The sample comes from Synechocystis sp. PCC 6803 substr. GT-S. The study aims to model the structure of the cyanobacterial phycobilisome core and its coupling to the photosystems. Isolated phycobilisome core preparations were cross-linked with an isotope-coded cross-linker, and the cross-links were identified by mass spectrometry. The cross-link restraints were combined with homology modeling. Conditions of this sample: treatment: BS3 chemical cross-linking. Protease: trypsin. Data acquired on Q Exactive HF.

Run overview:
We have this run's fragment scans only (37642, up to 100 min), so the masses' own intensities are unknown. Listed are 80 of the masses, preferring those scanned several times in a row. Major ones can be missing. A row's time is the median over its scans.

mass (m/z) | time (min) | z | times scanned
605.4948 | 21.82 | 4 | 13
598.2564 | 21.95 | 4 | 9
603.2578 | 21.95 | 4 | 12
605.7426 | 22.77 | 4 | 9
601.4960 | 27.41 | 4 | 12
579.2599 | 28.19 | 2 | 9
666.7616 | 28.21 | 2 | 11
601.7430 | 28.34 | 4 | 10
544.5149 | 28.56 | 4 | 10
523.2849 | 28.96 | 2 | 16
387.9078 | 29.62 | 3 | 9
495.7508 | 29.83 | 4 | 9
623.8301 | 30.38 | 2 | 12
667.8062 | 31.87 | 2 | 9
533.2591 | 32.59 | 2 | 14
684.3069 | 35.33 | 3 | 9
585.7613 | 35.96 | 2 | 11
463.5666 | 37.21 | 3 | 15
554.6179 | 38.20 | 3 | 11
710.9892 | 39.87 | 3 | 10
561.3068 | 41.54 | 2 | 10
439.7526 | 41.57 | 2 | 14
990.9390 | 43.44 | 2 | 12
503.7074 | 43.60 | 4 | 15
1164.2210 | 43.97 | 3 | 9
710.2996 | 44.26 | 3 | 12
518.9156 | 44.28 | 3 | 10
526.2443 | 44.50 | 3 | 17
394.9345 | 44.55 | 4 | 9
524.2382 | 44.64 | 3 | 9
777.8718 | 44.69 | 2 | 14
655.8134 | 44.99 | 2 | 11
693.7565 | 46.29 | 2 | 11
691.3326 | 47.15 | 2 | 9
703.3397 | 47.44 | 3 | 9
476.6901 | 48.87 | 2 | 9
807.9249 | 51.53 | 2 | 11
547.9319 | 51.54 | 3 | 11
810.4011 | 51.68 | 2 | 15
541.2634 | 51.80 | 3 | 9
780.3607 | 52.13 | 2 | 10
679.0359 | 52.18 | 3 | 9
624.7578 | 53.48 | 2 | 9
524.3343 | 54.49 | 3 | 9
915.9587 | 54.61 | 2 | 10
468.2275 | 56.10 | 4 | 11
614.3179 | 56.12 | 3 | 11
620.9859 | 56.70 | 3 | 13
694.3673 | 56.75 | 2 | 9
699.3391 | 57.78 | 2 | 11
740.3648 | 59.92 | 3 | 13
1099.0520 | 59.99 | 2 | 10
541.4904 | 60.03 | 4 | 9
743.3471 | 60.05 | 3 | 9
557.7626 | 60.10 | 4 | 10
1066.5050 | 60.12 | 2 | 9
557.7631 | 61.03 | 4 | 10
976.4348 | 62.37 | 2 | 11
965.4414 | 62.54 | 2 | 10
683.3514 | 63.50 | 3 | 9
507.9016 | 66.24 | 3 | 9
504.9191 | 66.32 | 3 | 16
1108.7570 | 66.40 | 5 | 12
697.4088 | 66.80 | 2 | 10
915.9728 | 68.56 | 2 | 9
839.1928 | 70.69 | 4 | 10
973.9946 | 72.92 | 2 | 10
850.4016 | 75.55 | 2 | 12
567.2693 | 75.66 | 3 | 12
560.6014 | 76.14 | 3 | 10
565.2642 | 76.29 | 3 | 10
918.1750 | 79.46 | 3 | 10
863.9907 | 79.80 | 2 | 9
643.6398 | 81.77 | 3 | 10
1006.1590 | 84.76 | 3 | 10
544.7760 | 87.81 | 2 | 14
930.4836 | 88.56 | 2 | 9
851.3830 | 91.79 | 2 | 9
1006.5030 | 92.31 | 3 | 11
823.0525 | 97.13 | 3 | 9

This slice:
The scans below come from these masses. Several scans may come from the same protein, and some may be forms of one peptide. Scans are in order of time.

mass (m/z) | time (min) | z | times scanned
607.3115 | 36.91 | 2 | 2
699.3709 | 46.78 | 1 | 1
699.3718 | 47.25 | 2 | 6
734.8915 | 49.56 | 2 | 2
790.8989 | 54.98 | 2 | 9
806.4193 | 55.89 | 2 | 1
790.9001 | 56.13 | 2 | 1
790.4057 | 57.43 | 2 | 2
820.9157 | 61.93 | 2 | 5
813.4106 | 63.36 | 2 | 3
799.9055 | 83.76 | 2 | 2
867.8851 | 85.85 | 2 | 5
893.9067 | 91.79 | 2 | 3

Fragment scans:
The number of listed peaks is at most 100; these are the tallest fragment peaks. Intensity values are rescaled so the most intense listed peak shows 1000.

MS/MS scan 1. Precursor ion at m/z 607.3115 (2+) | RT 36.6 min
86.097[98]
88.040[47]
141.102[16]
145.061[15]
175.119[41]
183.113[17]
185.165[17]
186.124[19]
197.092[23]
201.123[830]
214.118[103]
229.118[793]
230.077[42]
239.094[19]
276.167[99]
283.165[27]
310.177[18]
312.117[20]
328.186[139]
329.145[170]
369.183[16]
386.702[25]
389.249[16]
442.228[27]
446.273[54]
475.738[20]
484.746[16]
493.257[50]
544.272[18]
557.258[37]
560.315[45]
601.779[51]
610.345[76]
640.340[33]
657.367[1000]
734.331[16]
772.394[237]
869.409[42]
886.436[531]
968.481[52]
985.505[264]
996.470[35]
Ions assigned: 175.119 (y1 +R), 276.167 (y2 +T), 389.249 (y3 +I), 446.273 (y4 +G), 560.315 (y5 +N), 657.367 (y6 +P), 772.394 (y7 +D), 386.702 (y7++), 886.436 (y8 +N), 985.505 (y9 +V), 493.257 (y9++), 229.118 (b2 +DI), 328.186 (b3 +V), 442.228 (b4 +N), 557.258 (b5 +D), 640.340 (y6-NH3), 869.409 (y8-NH3), 968.481 (y9-NH3), 484.746 (y9-NH3++), 310.177 (b3-H2O), 88.040 (a1), 201.123 (a2), 186.124 (internal-VN-CO), 214.118 (internal-VN), 230.077 (internal-ND), 329.145 (internal-VND), 86.097 (L/I immonium)
Peptide matches: {"DIVNDPNGITR": 0.99}

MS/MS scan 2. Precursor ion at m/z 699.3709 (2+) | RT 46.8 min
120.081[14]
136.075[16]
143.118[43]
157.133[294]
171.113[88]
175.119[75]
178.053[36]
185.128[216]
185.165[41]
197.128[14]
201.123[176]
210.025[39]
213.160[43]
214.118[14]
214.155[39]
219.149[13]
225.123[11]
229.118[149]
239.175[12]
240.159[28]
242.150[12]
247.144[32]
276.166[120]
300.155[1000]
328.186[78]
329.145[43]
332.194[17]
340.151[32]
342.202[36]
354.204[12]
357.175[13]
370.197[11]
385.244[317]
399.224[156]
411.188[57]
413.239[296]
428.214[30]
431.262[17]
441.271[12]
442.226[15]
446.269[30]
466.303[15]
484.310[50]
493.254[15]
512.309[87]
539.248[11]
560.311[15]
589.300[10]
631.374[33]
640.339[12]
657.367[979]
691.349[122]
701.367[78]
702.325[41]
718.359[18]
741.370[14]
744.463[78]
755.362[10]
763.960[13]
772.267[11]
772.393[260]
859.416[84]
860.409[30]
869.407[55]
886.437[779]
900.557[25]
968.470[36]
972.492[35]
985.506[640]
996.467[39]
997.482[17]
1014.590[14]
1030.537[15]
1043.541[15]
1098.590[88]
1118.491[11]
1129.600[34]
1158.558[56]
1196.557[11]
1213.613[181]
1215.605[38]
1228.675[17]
Compared with scan 1, the neutral mass is about 184.12 Da heavier. Recurring here: that scan's y2, y4, y5, y6, y7, y8, y9 and y9++. Moved by the same mass: scan 1's b2 to 413.239 (b4 here), b3 to 512.309 (b5 here), b5 to 741.370 (b7 here).
Ions assigned: 175.119 (y1 +R), 276.166 (y2 +T), 446.269 (y4 +GI), 560.311 (y5 +N), 657.367 (y6 +P), 772.393 (y7 +D), 886.437 (y8 +N), 985.506 (y9 +V), 493.254 (y9++), 1098.590 (y10 +I), 1213.613 (y11 +D), 185.128 (b2 +AL), 300.155 (b3 +D), 413.239 (b4 +I), 512.309 (b5 +V), 741.370 (b7 +ND), 640.339 (y6-NH3), 755.362 (y7-NH3), 869.407 (y8-NH3), 968.470 (y9-NH3), 157.133 (a2), 385.244 (a4), 484.310 (a5), 143.118 (internal-GI-CO), 171.113 (internal-GI), 185.165 (internal-IV-CO), 201.123 (internal-LD-CO), 213.160 (internal-IV), 214.118 (internal-VN), 229.118 (internal-LD), 328.186 (internal-DIV), 329.145 (internal-VND), 342.202 (internal-LDI), 441.271 (internal-LDIV), 442.226 (internal-DIVN)
Peptide matches: {"ALDIVNDPNGITR": 0.99}

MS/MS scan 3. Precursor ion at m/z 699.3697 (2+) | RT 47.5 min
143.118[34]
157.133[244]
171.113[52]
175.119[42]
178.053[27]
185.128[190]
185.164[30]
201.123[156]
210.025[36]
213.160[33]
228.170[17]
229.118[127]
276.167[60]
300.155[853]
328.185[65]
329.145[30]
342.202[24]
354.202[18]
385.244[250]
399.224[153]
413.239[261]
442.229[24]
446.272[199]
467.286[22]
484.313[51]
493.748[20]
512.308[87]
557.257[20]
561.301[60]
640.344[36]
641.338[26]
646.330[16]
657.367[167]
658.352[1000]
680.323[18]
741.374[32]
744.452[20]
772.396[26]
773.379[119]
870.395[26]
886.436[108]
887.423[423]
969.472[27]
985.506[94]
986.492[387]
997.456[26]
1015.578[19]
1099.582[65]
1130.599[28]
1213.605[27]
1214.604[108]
The same precursor as scan 2. Shared peaks include that scan's y1, y2, y4, y6, y7, y8, y9 and y11.
Ions assigned: 175.119 (y1 +R), 276.167 (y2 +T), 446.272 (y4 +GI), 657.367 (y6 +PN), 772.396 (y7 +D), 886.436 (y8 +N), 985.506 (y9 +V), 1213.605 (y11 +DI), 185.128 (b2 +AL), 300.155 (b3 +D), 413.239 (b4 +I), 512.308 (b5 +V), 741.374 (b7 +ND), 640.344 (y6-NH3), 157.133 (a2), 385.244 (a4), 484.313 (a5), 143.118 (internal-GI-CO), 171.113 (internal-GI), 185.164 (internal-IV-CO), 201.123 (internal-LD-CO), 213.160 (internal-IV), 229.118 (internal-LD), 328.185 (internal-DIV), 329.145 (internal-VND), 342.202 (internal-LDI), 442.229 (internal-DIVN)
Peptide matches: {"ALDIVNDPNGITR": 0.99}

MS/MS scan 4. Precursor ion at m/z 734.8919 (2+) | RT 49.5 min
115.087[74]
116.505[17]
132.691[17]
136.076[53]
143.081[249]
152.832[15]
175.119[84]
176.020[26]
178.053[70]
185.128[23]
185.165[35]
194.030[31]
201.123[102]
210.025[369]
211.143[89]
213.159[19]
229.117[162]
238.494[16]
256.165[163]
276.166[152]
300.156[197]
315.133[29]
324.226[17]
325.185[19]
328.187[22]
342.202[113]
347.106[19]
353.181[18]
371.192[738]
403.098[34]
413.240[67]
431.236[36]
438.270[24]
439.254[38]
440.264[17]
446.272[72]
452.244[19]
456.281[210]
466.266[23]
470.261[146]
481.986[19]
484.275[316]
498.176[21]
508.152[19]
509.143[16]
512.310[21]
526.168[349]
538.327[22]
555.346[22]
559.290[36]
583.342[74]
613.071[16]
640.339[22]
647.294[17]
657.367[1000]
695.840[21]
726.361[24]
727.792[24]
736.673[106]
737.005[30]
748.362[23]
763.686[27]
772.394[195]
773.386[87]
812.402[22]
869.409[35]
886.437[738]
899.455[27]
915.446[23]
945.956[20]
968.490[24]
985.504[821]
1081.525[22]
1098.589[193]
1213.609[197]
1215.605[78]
Relative to scan 2, this peptide measures about 71.04 Da heavier. Recurring here: that scan's y2, y4, y6, y7, y8, y9, y10 and y11. Moved by the same mass: scan 2's b2 to 256.165 (b3 here), b3 to 371.192 (b4 here), b4 to 484.275 (b5 here), b5 to 583.342 (b6 here).
Ions assigned: 175.119 (y1 +R), 276.166 (y2 +T), 446.272 (y4 +GI), 657.367 (y6 +PN), 772.394 (y7 +D), 886.437 (y8 +N), 985.504 (y9 +V), 1098.589 (y10 +I), 1213.609 (y11 +D), 143.081 (b2 +AA), 256.165 (b3 +L), 371.192 (b4 +D), 484.275 (b5 +I), 583.342 (b6 +V), 640.339 (y6-NH3), 869.409 (y8-NH3), 353.181 (b4-H2O), 466.266 (b5-H2O), 115.087 (a2), 456.281 (a5), 555.346 (a6), 185.128 (internal-AL), 185.165 (internal-IV-CO), 201.123 (internal-LD-CO), 213.159 (internal-IV), 229.117 (internal-LD), 300.156 (internal-ALD), 328.187 (internal-DIV), 342.202 (internal-LDI), 413.240 (internal-ALDI)
Peptide matches: {"AALDIVNDPNGITR": 0.99}

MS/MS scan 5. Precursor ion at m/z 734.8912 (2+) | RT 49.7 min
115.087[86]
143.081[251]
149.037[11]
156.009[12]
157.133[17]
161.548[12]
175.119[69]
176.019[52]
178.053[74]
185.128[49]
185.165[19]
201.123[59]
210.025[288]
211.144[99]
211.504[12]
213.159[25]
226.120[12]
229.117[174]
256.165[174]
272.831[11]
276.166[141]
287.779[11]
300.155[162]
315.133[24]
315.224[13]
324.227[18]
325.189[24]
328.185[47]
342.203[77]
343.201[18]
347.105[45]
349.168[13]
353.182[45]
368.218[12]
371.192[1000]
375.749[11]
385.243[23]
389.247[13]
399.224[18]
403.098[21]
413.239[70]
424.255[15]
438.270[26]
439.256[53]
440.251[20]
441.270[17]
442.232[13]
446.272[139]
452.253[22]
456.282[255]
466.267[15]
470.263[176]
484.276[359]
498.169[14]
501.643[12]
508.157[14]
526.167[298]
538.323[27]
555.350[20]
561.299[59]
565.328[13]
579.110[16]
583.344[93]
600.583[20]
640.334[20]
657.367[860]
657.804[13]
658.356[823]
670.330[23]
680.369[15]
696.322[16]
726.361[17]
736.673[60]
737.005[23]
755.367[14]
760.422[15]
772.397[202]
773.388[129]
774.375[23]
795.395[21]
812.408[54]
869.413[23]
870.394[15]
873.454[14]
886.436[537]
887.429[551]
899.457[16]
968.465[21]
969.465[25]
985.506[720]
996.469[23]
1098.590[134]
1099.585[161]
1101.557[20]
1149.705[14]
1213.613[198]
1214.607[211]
The same precursor as scan 4 and at about the same time. Recurring here: that scan's y2, y4, y6, y7, y8, y9, y10 and y11.
Ions assigned: 175.119 (y1 +R), 276.166 (y2 +T), 389.247 (y3 +I), 446.272 (y4 +G), 657.367 (y6 +PN), 772.397 (y7 +D), 886.436 (y8 +N), 985.506 (y9 +V), 1098.590 (y10 +I), 1213.613 (y11 +D), 143.081 (b2 +AA), 256.165 (b3 +L), 371.192 (b4 +D), 484.276 (b5 +I), 583.344 (b6 +V), 812.408 (b8 +ND), 640.334 (y6-NH3), 755.367 (y7-NH3), 869.413 (y8-NH3), 353.182 (b4-H2O), 466.267 (b5-H2O), 565.328 (b6-H2O), 115.087 (a2), 456.282 (a5), 555.350 (a6), 157.133 (internal-AL-CO), 185.128 (internal-AL), 185.165 (internal-IV-CO), 201.123 (internal-LD-CO), 213.159 (internal-IV), 229.117 (internal-LD), 300.155 (internal-ALD), 328.185 (internal-DIV), 342.203 (internal-LDI), 413.239 (internal-ALDI), 441.270 (internal-LDIV), 442.232 (internal-DIVN), 1099.585 (y10 iso1), 1214.607 (y11 iso1)
Peptide matches: {"AALDIVNDPNGITR": 0.99}

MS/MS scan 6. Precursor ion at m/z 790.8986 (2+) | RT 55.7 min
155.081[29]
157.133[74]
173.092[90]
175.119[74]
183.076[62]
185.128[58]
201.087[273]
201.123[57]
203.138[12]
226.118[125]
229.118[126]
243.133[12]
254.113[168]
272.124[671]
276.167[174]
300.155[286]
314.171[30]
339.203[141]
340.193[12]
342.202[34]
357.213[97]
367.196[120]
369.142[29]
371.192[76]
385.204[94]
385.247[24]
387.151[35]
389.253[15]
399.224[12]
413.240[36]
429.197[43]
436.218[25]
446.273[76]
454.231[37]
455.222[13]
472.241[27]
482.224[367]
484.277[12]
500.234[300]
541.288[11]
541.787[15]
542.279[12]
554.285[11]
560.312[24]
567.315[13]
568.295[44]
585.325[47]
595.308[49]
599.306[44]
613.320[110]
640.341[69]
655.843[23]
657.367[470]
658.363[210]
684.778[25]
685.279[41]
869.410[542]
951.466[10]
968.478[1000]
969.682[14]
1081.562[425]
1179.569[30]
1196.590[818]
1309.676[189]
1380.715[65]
Relative to scan 4, the neutral mass is about 112.01 Da heavier. Recurring here: scan 4's y1, y2, y4 and y6.
Ions assigned: 175.119 (y1 +R), 276.167 (y2 +T), 389.253 (y3 +I), 446.273 (y4 +G), 560.312 (y5 +N), 657.367 (y6 +P), 869.410 (y8 +N(-nh3)D), 968.478 (y9 +V), 1081.562 (y10 +I), 541.288 (y10++), 1196.590 (y11 +D), 1309.676 (y12 +L), 1380.715 (y13 +A), 201.087 (b2 +EA), 272.124 (b3 +A), 385.204 (b4 +L), 500.234 (b5 +D), 613.320 (b6 +I), 640.341 (y6-NH3), 1179.569 (y11-NH3), 183.076 (b2-H2O), 254.113 (b3-H2O), 367.196 (b4-H2O), 482.224 (b5-H2O), 595.308 (b6-H2O), 173.092 (a2), 357.213 (a4), 472.241 (a5), 585.325 (a6), 157.133 (internal-AL-CO), 185.128 (internal-AL), 201.123 (internal-LD-CO), 229.118 (internal-LD), 300.155 (internal-ALD), 342.202 (internal-LDI), 371.192 (internal-AALD), 413.240 (internal-ALDI)
Peptide matches: {"EAALDIVN(-nh3)DPNGITR": 0.75}

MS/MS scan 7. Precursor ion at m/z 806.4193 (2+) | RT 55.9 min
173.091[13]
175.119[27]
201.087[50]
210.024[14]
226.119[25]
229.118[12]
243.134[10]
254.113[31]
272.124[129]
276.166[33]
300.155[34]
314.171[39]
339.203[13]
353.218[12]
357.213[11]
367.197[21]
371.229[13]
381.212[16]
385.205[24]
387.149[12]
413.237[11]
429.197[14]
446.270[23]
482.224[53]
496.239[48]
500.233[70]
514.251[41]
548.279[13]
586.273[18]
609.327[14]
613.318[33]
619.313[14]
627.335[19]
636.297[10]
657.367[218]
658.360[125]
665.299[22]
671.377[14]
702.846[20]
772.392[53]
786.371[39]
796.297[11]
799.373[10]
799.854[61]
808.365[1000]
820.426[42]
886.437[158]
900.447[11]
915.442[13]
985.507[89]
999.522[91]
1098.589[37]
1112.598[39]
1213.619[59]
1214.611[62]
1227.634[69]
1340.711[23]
Ions assigned: no assignments
Peptide matches: no confident match

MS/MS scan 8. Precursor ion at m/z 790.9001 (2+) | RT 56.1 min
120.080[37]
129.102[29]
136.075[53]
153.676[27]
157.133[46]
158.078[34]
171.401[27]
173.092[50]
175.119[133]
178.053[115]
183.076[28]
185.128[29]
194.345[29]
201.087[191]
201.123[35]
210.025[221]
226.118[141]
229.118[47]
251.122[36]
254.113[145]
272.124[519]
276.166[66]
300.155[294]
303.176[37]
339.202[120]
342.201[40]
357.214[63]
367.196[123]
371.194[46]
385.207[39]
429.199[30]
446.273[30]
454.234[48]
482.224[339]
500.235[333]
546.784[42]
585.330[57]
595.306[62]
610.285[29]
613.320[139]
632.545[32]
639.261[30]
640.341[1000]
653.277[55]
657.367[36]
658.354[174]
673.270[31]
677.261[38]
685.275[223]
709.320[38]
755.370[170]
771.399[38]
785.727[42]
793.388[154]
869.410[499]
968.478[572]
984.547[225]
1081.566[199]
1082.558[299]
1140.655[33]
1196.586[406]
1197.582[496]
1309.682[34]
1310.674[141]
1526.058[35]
Relative to scan 4, the neutral mass is about 112.02 Da heavier. The peaks in common include scan 4's y1, y2 and y4.
Ions assigned: 175.119 (y1 +R), 276.166 (y2 +T), 446.273 (y4 +GI), 640.341 (y6 +PN(-nh3)), 755.370 (y7 +D), 869.410 (y8 +N), 968.478 (y9 +V), 1081.566 (y10 +I), 1196.586 (y11 +D), 1309.682 (y12 +L), 201.087 (b2 +EA), 272.124 (b3 +A), 385.207 (b4 +L), 500.235 (b5 +D), 613.320 (b6 +I), 183.076 (b2-H2O), 254.113 (b3-H2O), 367.196 (b4-H2O), 482.224 (b5-H2O), 595.306 (b6-H2O), 173.092 (a2), 357.214 (a4), 157.133 (internal-AL-CO), 185.128 (internal-AL), 201.123 (internal-LD-CO), 229.118 (internal-LD), 300.155 (internal-ALD), 342.201 (internal-LDI), 371.194 (internal-AALD), 1197.582 (y11 iso1)
Peptide matches: {"EAALDIVNDPN(-nh3)GITR": 0.75}

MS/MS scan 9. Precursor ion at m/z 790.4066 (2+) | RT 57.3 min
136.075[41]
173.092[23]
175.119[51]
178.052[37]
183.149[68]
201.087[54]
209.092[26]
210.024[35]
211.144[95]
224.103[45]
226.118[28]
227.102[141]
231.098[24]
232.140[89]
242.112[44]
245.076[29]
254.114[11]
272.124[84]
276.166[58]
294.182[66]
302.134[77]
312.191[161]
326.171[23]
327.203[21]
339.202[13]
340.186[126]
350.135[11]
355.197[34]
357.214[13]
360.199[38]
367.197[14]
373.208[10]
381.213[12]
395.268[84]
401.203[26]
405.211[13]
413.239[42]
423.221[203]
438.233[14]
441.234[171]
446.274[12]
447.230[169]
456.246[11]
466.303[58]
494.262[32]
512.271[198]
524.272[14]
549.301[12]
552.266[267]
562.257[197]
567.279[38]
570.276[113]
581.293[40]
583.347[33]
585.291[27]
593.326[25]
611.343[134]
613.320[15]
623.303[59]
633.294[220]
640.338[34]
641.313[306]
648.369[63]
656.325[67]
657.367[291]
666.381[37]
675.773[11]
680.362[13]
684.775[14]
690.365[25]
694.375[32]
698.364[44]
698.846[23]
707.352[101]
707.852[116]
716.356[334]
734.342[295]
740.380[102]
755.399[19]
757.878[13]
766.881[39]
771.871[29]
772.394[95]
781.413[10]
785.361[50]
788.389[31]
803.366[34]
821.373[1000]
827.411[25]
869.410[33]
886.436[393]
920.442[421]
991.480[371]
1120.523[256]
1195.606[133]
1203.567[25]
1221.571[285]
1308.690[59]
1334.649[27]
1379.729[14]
Against scan 4, the neutral mass is about 111.03 Da heavier. The peaks in common include that scan's y1, y2, y4, y6, y7 and y8. Moved by the same mass: that scan's b6 to 694.375 (b7 here).
Ions assigned: 175.119 (y1 +R), 276.166 (y2 +T), 446.274 (y4 +GI), 657.367 (y6 +PN), 772.394 (y7 +D), 886.436 (y8 +N), 1195.606 (y11 +D(-h2o)IV), 1308.690 (y12 +L), 1379.729 (y13 +A), 690.365 (y13++), 201.087 (b2 +EA), 272.124 (b3 +A), 694.375 (b7), 640.338 (y6-NH3), 869.410 (y8-NH3), 254.114 (b3-H2O), 367.197 (b4-H2O), 173.092 (a2), 666.381 (a7)
Peptide matches: {"EAALD(-h2o)IVNDPNGITR": 0.60}

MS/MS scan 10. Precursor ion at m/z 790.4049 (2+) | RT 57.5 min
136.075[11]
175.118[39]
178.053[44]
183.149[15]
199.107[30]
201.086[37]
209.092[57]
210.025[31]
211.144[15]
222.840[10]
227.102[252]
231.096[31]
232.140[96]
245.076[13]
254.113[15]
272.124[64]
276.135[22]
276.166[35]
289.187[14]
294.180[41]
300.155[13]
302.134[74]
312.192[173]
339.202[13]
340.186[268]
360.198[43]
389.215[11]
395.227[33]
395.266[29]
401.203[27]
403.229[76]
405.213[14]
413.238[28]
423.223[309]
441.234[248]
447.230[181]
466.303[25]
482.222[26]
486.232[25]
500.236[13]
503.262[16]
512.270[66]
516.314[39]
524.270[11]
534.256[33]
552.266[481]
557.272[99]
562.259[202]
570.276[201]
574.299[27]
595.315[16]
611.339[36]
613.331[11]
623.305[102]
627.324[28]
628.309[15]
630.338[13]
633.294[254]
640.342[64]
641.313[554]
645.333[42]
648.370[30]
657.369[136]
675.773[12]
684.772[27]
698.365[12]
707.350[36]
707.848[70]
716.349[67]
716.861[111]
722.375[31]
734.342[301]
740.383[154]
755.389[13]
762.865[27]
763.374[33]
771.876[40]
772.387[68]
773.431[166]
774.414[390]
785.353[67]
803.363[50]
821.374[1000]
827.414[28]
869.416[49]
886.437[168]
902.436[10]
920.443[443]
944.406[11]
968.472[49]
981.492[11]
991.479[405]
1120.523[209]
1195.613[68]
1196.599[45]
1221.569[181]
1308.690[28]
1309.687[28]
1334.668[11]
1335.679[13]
Ions assigned: no assignments
Peptide matches: unknown

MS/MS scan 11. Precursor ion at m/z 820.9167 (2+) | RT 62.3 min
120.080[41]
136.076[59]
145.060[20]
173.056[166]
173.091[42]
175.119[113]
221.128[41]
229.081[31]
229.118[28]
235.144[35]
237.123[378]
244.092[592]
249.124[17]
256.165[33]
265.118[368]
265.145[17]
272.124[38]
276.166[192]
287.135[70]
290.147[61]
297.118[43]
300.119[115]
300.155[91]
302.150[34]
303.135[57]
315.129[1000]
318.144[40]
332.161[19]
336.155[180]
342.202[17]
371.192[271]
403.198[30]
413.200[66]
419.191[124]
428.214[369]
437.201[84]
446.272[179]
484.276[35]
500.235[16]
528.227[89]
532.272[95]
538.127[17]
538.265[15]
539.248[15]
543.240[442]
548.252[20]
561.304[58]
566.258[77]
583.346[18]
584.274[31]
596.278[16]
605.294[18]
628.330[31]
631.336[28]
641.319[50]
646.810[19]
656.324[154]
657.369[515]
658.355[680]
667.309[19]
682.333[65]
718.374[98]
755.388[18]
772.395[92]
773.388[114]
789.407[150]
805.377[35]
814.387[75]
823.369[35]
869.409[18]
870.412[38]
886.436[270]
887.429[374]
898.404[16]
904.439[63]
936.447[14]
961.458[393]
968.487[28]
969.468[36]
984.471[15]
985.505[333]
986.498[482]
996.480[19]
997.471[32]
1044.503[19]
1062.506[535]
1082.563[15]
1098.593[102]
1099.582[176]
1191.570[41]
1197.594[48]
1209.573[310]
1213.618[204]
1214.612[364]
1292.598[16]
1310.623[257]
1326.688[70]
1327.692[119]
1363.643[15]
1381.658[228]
Against scan 4, this peptide measures about 172.05 Da heavier. Recurring here: scan 4's y2, y4, y6, y7, y8, y9, y10 and y11. Moved by the same mass: that scan's b2 to 315.129 (b3 here), b3 to 428.214 (b4 here), b4 to 543.240 (b5 here), b5 to 656.324 (b6 here), b6 to 755.388 (b7 here).
Ions assigned: 175.119 (y1 +R), 276.166 (y2 +T), 446.272 (y4 +GI), 657.369 (y6 +PN), 772.395 (y7 +D), 886.436 (y8 +N), 985.505 (y9 +V), 1098.593 (y10 +I), 1213.618 (y11 +D), 173.056 (b1 +(carb)-E), 244.092 (b2 +A), 315.129 (b3 +A), 428.214 (b4 +L), 543.240 (b5 +D), 656.324 (b6 +I), 755.388 (b7 +V), 984.471 (b9 +ND), 869.409 (y8-NH3), 968.487 (y9-NH3), 297.118 (b3-H2O), 145.060 (a1), 287.135 (a3), 628.330 (a6), 256.165 (internal-AAL), 300.155 (internal-ALD), 342.202 (internal-LDI), 371.192 (internal-AALD)
Peptide matches: {"(carb)-EAALDIVNDPNGITR": 0.90}

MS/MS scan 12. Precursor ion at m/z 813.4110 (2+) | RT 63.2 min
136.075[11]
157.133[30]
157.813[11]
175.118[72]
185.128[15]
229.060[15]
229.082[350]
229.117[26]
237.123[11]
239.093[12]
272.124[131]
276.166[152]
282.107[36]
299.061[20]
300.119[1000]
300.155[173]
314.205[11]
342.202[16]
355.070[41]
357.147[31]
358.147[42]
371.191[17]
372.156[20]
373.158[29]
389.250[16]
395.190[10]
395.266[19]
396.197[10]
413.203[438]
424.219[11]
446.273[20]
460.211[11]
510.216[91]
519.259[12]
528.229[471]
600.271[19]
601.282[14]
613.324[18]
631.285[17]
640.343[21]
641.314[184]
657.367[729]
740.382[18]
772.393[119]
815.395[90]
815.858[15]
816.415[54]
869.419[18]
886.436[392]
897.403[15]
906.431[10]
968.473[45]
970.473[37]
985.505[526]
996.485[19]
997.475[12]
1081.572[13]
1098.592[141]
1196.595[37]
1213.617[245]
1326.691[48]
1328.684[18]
Compared with scan 11, this peptide measures about 15.01 Da lighter. Shared peaks include that scan's y2, y4, y6, y7, y8, y9, y10 and y11. Moved by the same mass: scan 11's b2 to 229.082, b3 to 300.119, b4 to 413.203, b5 to 528.229, b6 to 641.314.
Ions assigned: 175.118 (y1 +R), 276.166 (y2 +T), 389.250 (y3 +I), 446.273 (y4 +G), 657.367 (y6 +PN), 772.393 (y7 +D), 886.436 (y8 +N), 985.505 (y9 +V), 1098.592 (y10 +I), 1213.617 (y11 +D), 1326.691 (y12 +L), 229.082 (b2 +(fo)-EA), 300.119 (b3 +A), 413.203 (b4 +L), 528.229 (b5 +D), 641.314 (b6 +I), 740.382 (b7 +V), 640.343 (y6-NH3), 968.473 (y9-NH3), 1081.572 (y10-NH3), 1196.595 (y11-NH3), 282.107 (b3-H2O), 395.190 (b4-H2O), 510.216 (b5-H2O), 272.124 (a3), 157.133 (internal-AL-CO), 185.128 (internal-AL), 229.117 (internal-LD), 300.155 (internal-ALD), 342.202 (internal-LDI), 371.191 (internal-AALD)
Peptide matches: {"(fo)-EAALDIVNDPNGITR": 0.90}

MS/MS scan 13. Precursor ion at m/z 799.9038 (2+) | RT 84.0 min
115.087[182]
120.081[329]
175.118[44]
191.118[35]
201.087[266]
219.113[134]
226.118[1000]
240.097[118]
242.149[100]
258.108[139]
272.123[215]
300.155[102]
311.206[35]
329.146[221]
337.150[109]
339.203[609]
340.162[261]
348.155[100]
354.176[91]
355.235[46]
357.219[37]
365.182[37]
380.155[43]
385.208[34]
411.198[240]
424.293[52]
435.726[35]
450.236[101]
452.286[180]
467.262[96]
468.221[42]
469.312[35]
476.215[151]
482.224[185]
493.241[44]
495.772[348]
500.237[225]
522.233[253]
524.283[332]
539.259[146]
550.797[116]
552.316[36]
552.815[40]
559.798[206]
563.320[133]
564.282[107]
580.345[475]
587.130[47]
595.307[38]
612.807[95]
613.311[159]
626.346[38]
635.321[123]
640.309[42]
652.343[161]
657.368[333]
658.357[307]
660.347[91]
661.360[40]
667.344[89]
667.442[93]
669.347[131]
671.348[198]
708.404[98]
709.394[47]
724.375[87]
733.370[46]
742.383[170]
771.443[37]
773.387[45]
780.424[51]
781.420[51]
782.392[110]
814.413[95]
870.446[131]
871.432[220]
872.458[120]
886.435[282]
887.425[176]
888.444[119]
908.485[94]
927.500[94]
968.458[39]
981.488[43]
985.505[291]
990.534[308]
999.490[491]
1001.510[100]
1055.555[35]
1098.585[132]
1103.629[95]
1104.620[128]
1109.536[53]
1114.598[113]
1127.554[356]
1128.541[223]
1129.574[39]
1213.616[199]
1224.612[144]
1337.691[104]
Ions assigned: 175.118 (y1 +R), 658.357 (y6), 773.387 (y7 +D), 887.425 (y8 +N), 201.087 (b2 +EA), 272.123 (b3 +A), 385.208 (b4 +L), 500.237 (b5 +D), 613.311 (b6 +I), 482.224 (b5-H2O), 595.307 (b6-H2O)
Peptide matches: {"EAALDIVNDPN(deam)GITR": 0.20, "EAALDIVNDPNGITR at M+1": 0.20}

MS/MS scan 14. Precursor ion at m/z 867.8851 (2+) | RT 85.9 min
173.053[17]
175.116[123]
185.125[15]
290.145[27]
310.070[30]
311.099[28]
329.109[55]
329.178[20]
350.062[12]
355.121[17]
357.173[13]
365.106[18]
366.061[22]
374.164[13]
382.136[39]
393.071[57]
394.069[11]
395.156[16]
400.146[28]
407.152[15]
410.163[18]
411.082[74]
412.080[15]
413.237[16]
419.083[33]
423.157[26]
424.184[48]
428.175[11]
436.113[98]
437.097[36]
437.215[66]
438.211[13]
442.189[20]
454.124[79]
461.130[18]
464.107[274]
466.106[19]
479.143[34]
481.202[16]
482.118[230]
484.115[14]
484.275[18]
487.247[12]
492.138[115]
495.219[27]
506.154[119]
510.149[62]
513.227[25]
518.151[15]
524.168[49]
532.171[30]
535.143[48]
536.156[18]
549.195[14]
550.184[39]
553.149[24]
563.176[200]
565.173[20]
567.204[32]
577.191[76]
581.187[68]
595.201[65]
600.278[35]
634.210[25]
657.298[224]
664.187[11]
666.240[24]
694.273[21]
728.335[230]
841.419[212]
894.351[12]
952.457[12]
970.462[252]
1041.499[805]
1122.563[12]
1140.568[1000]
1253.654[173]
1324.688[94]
Ions assigned: 175.116 (y1 +R), 290.145 (y2 +D), 437.215 (y3 +F), 600.278 (y4 +Y), 657.298 (y5 +G), 728.335 (y6 +A), 841.419 (y7 +I), 970.462 (y8 +E), 1041.499 (y9 +A), 1140.568 (y10 +V), 1253.654 (y11 +I), 1324.688 (y12 +A), 411.082 (b4), 482.118 (b5 +A), 595.201 (b6 +I), 694.273 (b7 +V), 894.351 (b9 +AE), 952.457 (y8-H2O), 1122.563 (y10-H2O), 393.071 (b4-H2O), 464.107 (b5-H2O), 577.191 (b6-H2O), 454.124 (a5), 567.204 (a6), 310.070 (internal-C(triox)SA), 413.237 (internal-IVAE), 423.157 (internal-C(triox)SAI)
Peptide matches: {"GDC(triox)SAIVAEIAGYFDR": 0.85}

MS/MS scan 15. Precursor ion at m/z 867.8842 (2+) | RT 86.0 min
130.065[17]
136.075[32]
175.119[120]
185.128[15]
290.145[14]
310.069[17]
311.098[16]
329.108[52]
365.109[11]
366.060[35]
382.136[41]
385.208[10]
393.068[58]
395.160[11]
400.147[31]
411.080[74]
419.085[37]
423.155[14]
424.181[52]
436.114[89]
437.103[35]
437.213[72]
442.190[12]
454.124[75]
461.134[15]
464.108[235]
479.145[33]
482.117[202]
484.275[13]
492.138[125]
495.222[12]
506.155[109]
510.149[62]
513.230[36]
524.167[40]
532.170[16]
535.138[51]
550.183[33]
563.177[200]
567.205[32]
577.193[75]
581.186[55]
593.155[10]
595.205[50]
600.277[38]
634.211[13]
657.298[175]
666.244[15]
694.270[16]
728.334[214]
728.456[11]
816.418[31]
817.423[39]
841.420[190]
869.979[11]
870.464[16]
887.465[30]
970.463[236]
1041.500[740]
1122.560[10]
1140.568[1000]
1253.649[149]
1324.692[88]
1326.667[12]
Same precursor as scan 14 and at about the same time. Recurring here: that scan's y5, y6, y7, y8, y9, y10, y11 and y12.
Ions assigned: 175.119 (y1 +R), 290.145 (y2 +D), 437.213 (y3 +F), 600.277 (y4 +Y), 657.298 (y5 +G), 728.334 (y6 +A), 841.420 (y7 +I), 970.463 (y8 +E), 1041.500 (y9 +A), 1140.568 (y10 +V), 1253.649 (y11 +I), 1324.692 (y12 +A), 411.080 (b4), 482.117 (b5 +A), 595.205 (b6 +I), 694.270 (b7 +V), 1122.560 (y10-H2O), 393.068 (b4-H2O), 464.108 (b5-H2O), 577.193 (b6-H2O), 454.124 (a5), 567.205 (a6), 185.128 (internal-AI), 310.069 (internal-C(triox)SA), 385.208 (internal-AEIA), 423.155 (internal-C(triox)SAI), 136.075 (Y immonium)
Peptide matches: {"GDC(triox)SAIVAEIAGYFDR": 0.85}

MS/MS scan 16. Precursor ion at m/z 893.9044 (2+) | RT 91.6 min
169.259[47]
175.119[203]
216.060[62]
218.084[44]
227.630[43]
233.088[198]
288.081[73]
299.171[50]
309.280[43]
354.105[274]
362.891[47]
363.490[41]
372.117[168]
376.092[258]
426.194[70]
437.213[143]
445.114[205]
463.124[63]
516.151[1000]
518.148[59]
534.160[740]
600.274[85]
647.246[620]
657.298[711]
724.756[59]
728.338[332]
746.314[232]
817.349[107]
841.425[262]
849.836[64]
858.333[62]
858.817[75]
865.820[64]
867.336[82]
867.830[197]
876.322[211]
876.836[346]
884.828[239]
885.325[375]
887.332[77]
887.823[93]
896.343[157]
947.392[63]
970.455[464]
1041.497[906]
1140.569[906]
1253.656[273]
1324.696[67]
Compared with scan 14, the neutral mass is about 52.04 Da heavier. The peaks in common include scan 14's y5, y6, y7, y8, y9, y10, y11 and y12. Shifted by that mass: scan 14's b4 to 463.124, b5 to 534.160, b6 to 647.246, b7 to 746.314.
Ions assigned: 175.119 (y1 +R), 437.213 (y3 +FD), 600.274 (y4 +Y), 657.298 (y5 +G), 728.338 (y6 +A), 841.425 (y7 +I), 970.455 (y8 +E), 1041.497 (y9 +A), 1140.569 (y10 +V), 1253.656 (y11 +I), 1324.696 (y12 +A), 216.060 (b2 +(carb)-GD), 376.092 (b3 +C(cam)), 463.124 (b4 +S), 534.160 (b5 +A), 647.246 (b6 +I), 746.314 (b7 +V), 817.349 (b8 +A), 445.114 (b4-H2O), 516.151 (b5-H2O)
Peptide matches: {"(carb)-GDC(cam)SAIVAEIAGYFDR": 0.90}

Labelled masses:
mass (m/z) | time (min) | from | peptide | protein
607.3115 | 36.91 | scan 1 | DIVNDPNGITR | cpcB
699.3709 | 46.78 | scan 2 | ALDIVNDPNGITR | cpcB
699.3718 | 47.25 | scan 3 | ALDIVNDPNGITR | cpcB
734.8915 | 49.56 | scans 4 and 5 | AALDIVNDPNGITR | cpcB
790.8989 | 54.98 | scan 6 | EAALDIVN(-nh3)DPNGITR (uncertain) | cpcB, if the peptide is right
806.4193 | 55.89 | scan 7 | not assigned | -
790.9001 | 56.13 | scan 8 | EAALDIVNDPN(-nh3)GITR (uncertain) | cpcB, if the peptide is right
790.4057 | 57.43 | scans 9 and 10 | EAALD(-h2o)IVNDPNGITR (uncertain) | cpcB, if the peptide is right
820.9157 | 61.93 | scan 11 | (carb)-EAALDIVNDPNGITR | cpcB
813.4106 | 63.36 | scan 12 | (fo)-EAALDIVNDPNGITR | cpcB
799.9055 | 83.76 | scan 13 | EAALDIVNDPN(deam)GITR (only a guess) | cpcB, if the peptide is right
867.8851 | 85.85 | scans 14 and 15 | GDC(triox)SAIVAEIAGYFDR | cpcB
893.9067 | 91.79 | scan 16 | (carb)-GDC(cam)SAIVAEIAGYFDR | cpcB

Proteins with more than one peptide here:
- Scans 1, 2, 3, 4, 5, 11, 12, 14, 15 and 16: 5 peptides of C-phycocyanin beta subunit (cpcB, Q54714). These scans cover residues 136-166 of its 172 residues. Scans 6, 8, 9 and 13 may belong here too.